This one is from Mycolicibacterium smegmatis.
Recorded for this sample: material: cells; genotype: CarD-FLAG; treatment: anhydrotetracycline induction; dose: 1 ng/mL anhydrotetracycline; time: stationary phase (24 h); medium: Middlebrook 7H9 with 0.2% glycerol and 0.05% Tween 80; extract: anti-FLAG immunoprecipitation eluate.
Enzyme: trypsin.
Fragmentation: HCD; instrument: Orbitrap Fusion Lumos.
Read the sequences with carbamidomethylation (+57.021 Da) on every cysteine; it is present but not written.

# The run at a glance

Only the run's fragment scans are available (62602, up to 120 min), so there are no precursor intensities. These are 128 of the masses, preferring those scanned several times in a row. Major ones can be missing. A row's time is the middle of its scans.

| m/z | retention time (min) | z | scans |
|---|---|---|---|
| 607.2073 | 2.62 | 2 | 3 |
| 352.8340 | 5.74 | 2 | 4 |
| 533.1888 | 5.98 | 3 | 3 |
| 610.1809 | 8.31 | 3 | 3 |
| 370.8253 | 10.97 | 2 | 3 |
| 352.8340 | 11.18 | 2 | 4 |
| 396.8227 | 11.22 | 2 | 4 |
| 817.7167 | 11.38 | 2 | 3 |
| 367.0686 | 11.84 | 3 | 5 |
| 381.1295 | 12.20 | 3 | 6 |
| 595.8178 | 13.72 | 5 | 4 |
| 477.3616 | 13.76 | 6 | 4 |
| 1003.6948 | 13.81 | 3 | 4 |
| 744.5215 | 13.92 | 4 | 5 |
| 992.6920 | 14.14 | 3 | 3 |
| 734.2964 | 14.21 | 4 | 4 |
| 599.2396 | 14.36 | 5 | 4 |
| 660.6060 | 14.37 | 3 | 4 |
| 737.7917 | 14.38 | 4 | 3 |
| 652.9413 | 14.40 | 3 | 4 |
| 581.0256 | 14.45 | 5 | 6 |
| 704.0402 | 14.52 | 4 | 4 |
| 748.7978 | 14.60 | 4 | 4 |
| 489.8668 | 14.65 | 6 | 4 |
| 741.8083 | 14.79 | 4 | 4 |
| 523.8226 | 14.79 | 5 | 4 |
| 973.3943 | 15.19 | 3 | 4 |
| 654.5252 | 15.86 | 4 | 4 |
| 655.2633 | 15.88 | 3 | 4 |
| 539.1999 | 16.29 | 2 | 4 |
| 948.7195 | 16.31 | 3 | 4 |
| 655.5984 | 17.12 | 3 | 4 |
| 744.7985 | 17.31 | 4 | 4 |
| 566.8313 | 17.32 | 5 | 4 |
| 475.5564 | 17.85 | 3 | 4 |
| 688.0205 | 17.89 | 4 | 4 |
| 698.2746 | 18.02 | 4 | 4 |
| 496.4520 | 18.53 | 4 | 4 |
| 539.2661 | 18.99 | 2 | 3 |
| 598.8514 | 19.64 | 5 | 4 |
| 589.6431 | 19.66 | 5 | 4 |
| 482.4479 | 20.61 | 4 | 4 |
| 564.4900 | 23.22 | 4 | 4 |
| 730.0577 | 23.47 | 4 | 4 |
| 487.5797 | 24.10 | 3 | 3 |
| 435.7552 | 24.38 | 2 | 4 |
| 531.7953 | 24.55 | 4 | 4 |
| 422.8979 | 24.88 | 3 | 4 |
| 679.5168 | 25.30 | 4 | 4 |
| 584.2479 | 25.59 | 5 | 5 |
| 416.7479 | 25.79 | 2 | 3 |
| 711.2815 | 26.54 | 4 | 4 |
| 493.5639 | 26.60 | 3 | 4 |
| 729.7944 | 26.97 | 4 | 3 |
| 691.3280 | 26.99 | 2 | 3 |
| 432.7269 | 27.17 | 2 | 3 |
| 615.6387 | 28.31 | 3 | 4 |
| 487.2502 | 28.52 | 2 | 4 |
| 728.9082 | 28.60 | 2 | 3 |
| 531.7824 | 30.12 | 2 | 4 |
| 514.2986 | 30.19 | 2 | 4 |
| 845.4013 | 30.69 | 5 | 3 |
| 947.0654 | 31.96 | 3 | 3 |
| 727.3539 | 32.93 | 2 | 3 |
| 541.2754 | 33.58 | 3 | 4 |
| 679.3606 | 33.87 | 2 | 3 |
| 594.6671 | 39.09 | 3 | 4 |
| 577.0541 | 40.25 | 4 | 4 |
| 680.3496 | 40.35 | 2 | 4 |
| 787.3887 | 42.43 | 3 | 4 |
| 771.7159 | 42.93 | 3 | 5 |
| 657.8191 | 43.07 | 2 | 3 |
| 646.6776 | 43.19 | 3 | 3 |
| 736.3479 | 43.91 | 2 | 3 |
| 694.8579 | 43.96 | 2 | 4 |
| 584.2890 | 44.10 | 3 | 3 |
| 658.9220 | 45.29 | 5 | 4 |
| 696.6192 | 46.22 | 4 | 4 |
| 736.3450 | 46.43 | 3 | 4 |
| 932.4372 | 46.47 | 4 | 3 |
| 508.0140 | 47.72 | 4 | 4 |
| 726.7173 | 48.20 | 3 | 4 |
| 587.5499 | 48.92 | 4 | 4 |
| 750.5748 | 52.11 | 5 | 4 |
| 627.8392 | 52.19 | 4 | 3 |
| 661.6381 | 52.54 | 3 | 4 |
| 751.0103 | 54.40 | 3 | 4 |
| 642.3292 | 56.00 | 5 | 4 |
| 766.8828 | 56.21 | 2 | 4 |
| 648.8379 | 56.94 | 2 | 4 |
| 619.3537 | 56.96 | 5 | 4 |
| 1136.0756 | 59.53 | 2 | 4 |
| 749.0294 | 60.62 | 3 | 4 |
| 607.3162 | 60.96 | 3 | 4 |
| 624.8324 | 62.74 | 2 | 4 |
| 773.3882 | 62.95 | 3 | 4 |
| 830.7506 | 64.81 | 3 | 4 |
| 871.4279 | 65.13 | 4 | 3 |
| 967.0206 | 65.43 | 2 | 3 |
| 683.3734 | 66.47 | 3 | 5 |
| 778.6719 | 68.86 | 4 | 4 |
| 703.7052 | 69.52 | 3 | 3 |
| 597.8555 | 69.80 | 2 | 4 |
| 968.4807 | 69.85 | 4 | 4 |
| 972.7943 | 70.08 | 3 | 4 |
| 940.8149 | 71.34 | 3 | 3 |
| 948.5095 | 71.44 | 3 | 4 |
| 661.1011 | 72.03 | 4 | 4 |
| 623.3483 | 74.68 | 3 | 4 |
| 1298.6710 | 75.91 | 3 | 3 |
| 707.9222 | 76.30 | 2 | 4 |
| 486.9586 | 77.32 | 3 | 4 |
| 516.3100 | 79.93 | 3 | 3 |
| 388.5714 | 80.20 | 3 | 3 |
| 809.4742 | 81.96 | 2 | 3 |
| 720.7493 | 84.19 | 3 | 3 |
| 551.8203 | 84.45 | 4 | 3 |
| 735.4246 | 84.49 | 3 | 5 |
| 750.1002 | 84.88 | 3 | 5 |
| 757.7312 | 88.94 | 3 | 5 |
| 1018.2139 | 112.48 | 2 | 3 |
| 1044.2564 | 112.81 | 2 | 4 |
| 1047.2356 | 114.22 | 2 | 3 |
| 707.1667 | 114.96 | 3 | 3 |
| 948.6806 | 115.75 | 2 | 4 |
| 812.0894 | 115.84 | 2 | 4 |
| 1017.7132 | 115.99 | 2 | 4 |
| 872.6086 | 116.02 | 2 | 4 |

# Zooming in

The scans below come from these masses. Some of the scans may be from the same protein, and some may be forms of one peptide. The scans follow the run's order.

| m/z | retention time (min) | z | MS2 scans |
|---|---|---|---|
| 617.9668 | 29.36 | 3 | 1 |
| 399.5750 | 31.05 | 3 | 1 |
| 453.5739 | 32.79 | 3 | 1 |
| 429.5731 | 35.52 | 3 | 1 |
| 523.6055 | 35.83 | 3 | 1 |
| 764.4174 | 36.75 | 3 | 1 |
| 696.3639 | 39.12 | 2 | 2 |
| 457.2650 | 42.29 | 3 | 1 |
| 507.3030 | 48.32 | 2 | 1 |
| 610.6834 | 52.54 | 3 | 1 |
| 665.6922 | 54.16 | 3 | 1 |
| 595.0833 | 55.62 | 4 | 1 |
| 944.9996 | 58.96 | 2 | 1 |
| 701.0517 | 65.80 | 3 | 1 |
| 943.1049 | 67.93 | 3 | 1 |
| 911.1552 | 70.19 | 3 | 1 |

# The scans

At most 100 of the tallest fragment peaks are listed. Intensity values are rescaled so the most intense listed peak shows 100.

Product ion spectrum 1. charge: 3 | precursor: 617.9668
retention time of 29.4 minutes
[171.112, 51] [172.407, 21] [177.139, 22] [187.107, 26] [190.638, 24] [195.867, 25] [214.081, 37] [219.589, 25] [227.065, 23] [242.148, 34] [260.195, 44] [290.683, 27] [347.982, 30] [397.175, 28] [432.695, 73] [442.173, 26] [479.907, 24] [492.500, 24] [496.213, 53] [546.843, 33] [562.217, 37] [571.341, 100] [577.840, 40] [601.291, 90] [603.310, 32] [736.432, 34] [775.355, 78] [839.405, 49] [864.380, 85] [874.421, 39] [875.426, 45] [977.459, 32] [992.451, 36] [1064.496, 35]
Rank 1: HSDGVPAEALVSSPEAER via the M+1 peak 0.90
Source protein: Uncharacterized protein (MSMEI_3860, I7FNN4)
Peak annotations: b8²⁺ = 397.175; b9²⁺ = 432.695; b5 = 496.213; y5 = 601.291; y7 = 775.355; b9 = 864.380; y8 = 874.421; y8+i = 875.426; b10 = 977.459

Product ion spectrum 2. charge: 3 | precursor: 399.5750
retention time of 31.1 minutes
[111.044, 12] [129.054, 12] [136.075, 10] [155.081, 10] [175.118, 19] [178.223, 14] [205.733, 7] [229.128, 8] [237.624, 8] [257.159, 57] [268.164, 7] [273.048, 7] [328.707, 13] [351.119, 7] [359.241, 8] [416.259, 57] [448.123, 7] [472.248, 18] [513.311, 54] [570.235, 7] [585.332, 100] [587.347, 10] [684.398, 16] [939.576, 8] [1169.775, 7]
Rank 1: LSRLDVPGIAR 0.99
Source protein: Integral membrane protein MviN, putative (MSMEG_6929, A0R7I5)
Peak annotations: PG internal = 155.081; y1 = 175.118; y2-NH3 = 229.128; y5²⁺ = 257.159; PGI internal = 268.164; y3 = 359.241; y4 = 416.259; SRLD internal = 472.248; y5 = 513.311; b5 = 585.332; b6 = 684.398

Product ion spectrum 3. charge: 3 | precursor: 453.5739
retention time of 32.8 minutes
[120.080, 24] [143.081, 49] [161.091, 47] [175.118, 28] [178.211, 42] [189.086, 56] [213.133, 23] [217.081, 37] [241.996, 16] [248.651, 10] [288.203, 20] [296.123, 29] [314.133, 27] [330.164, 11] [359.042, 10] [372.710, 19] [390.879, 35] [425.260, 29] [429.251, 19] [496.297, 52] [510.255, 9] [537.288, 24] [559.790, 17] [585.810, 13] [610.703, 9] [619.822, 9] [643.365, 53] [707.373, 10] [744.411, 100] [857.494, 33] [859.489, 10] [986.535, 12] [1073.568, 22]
Rank 1: STPSELTFAHLR 0.99
Source protein: threonine ammonia-lyase (MSMEG_3532, A0QY48)
Peak annotations: Imm-F = 120.080; a2 = 161.091; y1 = 175.118; b2 = 189.086; y3²⁺ = 213.133; SE internal = 217.081; y4²⁺ = 248.651; y2 = 288.203; PSE-H2O internal = 296.123; PSE internal = 314.133; SEL internal = 330.164; y6²⁺ = 372.710; y10³⁺ = 390.879; y3 = 425.260; y7²⁺ = 429.251; y4 = 496.297; y9²⁺ = 537.288; y10²⁺ = 585.810; y5 = 643.365; y6 = 744.411; y7 = 857.494; y8 = 986.535; y9 = 1073.568

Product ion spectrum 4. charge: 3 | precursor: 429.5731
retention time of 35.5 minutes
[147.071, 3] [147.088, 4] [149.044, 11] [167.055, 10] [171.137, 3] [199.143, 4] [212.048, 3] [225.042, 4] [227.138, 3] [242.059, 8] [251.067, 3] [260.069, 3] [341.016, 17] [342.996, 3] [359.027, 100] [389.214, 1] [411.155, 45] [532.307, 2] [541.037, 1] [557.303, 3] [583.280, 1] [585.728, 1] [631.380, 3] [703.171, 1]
Rank 1: RSLAEVLEVDR 0.60
Source protein: Uncharacterized protein (MSMEI_3860, I7FNN4), if the peptide is right
Peak annotations: y3 = 389.214; b5 = 557.303

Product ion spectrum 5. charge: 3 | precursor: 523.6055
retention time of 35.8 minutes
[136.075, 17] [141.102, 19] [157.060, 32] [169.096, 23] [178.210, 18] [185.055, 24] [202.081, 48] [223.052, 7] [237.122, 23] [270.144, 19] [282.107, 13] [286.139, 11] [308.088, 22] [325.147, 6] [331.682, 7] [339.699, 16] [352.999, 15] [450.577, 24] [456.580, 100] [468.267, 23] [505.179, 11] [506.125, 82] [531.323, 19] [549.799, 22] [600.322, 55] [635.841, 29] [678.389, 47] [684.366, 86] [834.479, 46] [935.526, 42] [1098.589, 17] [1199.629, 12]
Rank 1: SNPATYTGVFDKIR 0.99
Source protein: UvrABC system protein A (uvrA, A0QYW4)
Peak annotations: Imm-Y = 136.075; PA-CO internal = 141.102; PA internal = 169.096; b2-NH3 = 185.055; b2 = 202.081; PAT internal = 270.144; b3-NH3 = 282.107; y5²⁺ = 339.699; y12³⁺ = 456.580; y8²⁺ = 468.267; y4 = 531.323; y9²⁺ = 549.799; y10²⁺ = 600.322; y11²⁺ = 635.841; y5 = 678.389; y12²⁺ = 684.366; y7 = 834.479; y8 = 935.526; y9 = 1098.589; y10 = 1199.629

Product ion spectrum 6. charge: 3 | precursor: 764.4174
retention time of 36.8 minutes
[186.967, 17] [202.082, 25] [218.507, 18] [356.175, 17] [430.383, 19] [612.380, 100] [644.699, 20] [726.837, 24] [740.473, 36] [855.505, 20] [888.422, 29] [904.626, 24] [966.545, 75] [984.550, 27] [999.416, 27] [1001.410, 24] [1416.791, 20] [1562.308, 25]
Rank 1: SNGTPTHTLSVLVEDKPGVLAR 0.90
Source protein: Acetolactate synthase small subunit (ilvH, A0QUX7)
Peak annotations: b2 = 202.082; y6 = 612.380; y7 = 740.473; y8 = 855.505; y18²⁺ = 966.545; y9 = 984.550

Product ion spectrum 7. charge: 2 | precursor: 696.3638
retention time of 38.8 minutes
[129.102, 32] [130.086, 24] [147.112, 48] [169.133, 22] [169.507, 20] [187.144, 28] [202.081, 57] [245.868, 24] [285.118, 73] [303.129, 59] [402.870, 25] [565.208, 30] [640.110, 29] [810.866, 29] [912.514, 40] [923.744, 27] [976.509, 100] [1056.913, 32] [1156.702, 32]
Rank 1: none found

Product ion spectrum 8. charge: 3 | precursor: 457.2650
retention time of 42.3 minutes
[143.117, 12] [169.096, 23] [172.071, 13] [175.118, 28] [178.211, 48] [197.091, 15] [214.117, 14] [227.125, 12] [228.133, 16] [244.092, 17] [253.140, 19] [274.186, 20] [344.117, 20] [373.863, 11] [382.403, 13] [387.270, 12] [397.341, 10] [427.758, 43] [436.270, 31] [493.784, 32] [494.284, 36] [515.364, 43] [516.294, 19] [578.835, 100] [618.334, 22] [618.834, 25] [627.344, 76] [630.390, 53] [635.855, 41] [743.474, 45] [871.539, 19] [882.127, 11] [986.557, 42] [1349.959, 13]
Rank 1: VNGLDQLDKLVR 0.99
Source protein: UvrABC system protein A (uvrA, A0QYW4)
Peak annotations: NG internal = 172.071; y1 = 175.118; b2-NH3 = 197.091; b2 = 214.117; DQ internal = 244.092; y2 = 274.186; y3 = 387.270; y7-NH3²⁺ = 427.758; y7²⁺ = 436.270; y8²⁺ = 493.784; y8²⁺+i = 494.284; y4 = 515.364; y10²⁺ = 578.835; y11-NH3²⁺ = 627.344; y5 = 630.390; y11²⁺ = 635.855; y6 = 743.474; y7 = 871.539; y8 = 986.557

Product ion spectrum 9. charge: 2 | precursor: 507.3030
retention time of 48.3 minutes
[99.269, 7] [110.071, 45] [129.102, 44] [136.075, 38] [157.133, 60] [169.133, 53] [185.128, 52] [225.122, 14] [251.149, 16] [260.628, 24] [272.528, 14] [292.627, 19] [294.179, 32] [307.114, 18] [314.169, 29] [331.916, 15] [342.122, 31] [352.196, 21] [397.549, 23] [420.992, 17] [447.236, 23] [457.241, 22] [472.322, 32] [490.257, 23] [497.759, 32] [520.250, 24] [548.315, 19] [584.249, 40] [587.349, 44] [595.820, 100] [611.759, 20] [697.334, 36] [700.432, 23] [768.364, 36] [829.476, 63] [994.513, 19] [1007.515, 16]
Rank 1: LAELDALIR 0.99
Source protein: Conserved transmembrane protein (MSMEI_3378, I7G9L0)
Peak annotations: a2 = 157.133; b2 = 185.128; y5²⁺ = 294.179; b3 = 314.169; y4 = 472.322; y5 = 587.349; y6 = 700.432; y7 = 829.476
Apparently also in the isolation window: M(ox)GHIELAAPVTHIWYFK (4+), giving b3 = 342.122; y3 = 457.241; b5 = 584.249; b6 = 697.334; b7 = 768.364; y7 = 994.513

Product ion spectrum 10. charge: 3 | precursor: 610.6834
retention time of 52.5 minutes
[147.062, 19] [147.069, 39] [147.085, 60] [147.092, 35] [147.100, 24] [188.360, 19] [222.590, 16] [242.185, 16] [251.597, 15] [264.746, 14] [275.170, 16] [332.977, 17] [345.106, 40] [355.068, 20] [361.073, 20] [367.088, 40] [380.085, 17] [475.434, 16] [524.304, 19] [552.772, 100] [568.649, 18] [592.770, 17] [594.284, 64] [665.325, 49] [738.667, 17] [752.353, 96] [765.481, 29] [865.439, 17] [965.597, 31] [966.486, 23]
Rank 1: LKPEILAVTLSAGDFGAK 0.90
Source protein: UvrABC system protein A (uvrA, A0QYW4)
Peak annotations: b2 = 242.185; y3 = 275.170; PEILA internal = 524.304; y6 = 594.284; y7 = 665.325; y8 = 752.353; b7 = 765.481; y9 = 865.439; b9 = 965.597; y10 = 966.486

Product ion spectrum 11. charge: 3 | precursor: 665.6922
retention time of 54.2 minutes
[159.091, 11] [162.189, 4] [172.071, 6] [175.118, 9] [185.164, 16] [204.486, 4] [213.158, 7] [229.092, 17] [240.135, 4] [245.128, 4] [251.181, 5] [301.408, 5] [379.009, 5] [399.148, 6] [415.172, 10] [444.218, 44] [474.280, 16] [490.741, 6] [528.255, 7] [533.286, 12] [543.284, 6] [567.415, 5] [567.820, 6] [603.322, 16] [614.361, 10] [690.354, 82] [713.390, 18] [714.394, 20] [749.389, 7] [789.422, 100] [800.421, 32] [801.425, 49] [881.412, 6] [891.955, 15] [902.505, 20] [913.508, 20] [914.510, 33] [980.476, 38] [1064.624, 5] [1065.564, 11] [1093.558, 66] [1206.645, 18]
Rank 1: VLDVAHSGSGGLIVSEWIR 0.99
Source protein: Integral membrane protein MviN, putative (MSMEG_6929, A0R7I5)
Peak annotations: Imm-W = 159.091; y1 = 175.118; a2 = 185.164; b2 = 213.158; y3 = 474.280; b11²⁺ = 490.741; y4 = 603.322; y5 = 690.354; y14²⁺ = 749.389; y6 = 789.422; y17²⁺ = 891.955; y7 = 902.505; b11 = 980.476; a12 = 1065.564; b12 = 1093.558; b13 = 1206.645
Apparently also in the isolation window: NGGWLSGLVPGDR (2+), giving b2 = 172.071; b3 = 229.092; b4 = 415.172; y4 = 444.218; b5 = 528.255; y5 = 543.284; y7 = 713.390; y8 = 800.421; y9 = 913.508

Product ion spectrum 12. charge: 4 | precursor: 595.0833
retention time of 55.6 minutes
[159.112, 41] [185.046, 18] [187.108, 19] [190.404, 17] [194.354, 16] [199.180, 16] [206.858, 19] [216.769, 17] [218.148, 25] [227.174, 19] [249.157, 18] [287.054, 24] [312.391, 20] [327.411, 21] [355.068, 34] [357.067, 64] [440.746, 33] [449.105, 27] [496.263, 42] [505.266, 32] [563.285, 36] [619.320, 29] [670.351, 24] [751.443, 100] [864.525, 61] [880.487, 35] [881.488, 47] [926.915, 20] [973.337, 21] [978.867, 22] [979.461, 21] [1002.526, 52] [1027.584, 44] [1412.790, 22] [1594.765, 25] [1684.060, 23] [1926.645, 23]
Rank 1: VLVRPADIYLLDEPLSHLDAK 0.90
Source protein: Trehalose import ATP-binding protein SugC (MSMEG_3269, A0QXE2)
Peak annotations: y2 = 218.148; y8²⁺ = 440.746; y9-H2O²⁺ = 496.263; y9²⁺ = 505.266; y11²⁺ = 619.320; y6 = 670.351; b7 = 751.443; b8 = 864.525; y8 = 880.487; b9 = 1027.584

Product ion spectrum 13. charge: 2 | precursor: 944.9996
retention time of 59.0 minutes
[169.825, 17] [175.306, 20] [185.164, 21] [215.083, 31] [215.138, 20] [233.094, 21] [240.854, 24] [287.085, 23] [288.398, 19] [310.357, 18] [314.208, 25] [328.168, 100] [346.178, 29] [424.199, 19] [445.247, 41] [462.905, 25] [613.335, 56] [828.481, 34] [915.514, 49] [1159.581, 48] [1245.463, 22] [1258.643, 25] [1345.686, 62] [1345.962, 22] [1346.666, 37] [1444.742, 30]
Rank 1: MTIVVSVEDSPLEQITK 0.99
Source protein: Acetolactate synthase small subunit (ilvH, A0QUX7)
Peak annotations: b2-H2O = 215.083; TI internal = 215.138; b2 = 233.094; TIV internal = 314.208; b3-H2O = 328.168; b3 = 346.178; b4 = 445.247; b6-H2O = 613.335; y7 = 828.481; y8 = 915.514; y10 = 1159.581; y11 = 1258.643; y12 = 1345.686; y13 = 1444.742

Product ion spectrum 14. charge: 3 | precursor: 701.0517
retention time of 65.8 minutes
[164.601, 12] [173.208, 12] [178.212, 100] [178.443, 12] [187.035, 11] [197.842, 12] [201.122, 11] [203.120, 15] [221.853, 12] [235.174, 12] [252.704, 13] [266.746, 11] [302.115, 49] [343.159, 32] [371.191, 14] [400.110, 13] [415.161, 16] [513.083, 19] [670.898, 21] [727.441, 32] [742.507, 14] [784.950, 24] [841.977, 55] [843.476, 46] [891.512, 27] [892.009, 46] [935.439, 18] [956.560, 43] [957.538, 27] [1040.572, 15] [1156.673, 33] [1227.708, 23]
Rank 1: STMVNDILATVLANKLNGAR 0.90
Source protein: UvrABC system protein A (uvrA, A0QYW4)
Peak annotations: TV internal = 201.122; b3-H2O = 302.115; NDI internal = 343.159; y13²⁺ = 670.898; y14²⁺ = 727.441; y15²⁺ = 784.950; y16²⁺ = 841.977; y8 = 843.476; y17²⁺ = 891.512; y17²⁺+i = 892.009; y9 = 956.560; y11 = 1156.673; y12 = 1227.708

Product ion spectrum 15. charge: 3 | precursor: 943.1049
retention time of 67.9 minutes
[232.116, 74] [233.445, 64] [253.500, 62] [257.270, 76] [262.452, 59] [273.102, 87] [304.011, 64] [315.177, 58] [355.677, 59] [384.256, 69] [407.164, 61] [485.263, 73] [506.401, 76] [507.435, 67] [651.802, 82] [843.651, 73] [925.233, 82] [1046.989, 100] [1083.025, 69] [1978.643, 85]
Rank 1: unassigned

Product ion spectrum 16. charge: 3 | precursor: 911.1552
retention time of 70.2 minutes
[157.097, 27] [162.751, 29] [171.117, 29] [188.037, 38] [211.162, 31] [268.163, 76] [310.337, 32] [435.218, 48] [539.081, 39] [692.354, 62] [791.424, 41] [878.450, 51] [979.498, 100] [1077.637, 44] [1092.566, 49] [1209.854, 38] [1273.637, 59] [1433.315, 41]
Rank 1: ENNLKEIDVAFPLGVLTSVTGVSGSGK 0.60
Source protein: UvrABC system protein A (uvrA, A0QYW4), if the peptide is right
Peak annotations: GV internal = 157.097; PLG internal = 268.163; y5 = 435.218; y8 = 692.354; y9 = 791.424; y10 = 878.450; y11 = 979.498; b11 = 1273.637

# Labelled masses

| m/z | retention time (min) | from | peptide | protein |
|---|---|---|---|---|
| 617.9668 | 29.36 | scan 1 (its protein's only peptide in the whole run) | HSDGVPAEALVSSPEAER via the M+1 peak | Uncharacterized protein (I7FNN4) (rests on one peptide) |
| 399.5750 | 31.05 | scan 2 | LSRLDVPGIAR | Integral membrane protein MviN, putative (A0R7I5) |
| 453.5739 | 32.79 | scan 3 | STPSELTFAHLR | threonine ammonia-lyase (A0QY48) |
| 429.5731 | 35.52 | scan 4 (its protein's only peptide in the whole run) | RSLAEVLEVDR (uncertain) | Uncharacterized protein (I7FNN4), if the peptide is right (rests on one peptide) |
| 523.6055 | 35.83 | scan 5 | SNPATYTGVFDKIR | uvrA |
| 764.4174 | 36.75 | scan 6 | SNGTPTHTLSVLVEDKPGVLAR | ilvH |
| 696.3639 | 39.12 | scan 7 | unlabelled | - |
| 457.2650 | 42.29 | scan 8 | VNGLDQLDKLVR | uvrA |
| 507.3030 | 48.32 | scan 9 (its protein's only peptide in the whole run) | LAELDALIR | Conserved transmembrane protein (I7G9L0) (rests on one peptide) |
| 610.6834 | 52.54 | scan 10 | LKPEILAVTLSAGDFGAK | uvrA |
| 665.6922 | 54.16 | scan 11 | VLDVAHSGSGGLIVSEWIR | Integral membrane protein MviN, putative (A0R7I5) |
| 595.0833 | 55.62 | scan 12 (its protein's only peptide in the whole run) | VLVRPADIYLLDEPLSHLDAK | Trehalose import ATP-binding protein SugC (A0QXE2) (rests on one peptide) |
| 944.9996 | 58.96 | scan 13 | MTIVVSVEDSPLEQITK | ilvH |
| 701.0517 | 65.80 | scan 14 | STMVNDILATVLANKLNGAR | uvrA |
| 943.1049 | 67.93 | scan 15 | unlabelled | - |
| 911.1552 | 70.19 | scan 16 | ENNLKEIDVAFPLGVLTSVTGVSGSGK (uncertain) | uvrA, if the peptide is right |

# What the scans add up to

- Scans 2 and 11: 2 peptides of Integral membrane protein MviN, putative (MSMEG_6929, A0R7I5). These scans cover residues 792-821 of its 1216 residues.
- Scans 5, 8, 10 and 14: 4 peptides of UvrABC system protein A (uvrA, A0QYW4). These scans cover residues 420-437, 658-677, 686-697 and 709-722 of its 964 residues. Scan 16 may belong here too.
- Scans 6 and 13: 2 peptides of Acetolactate synthase small subunit (ilvH, A0QUX7). These scans cover residues 2-23 and 51-67 of its 170 residues.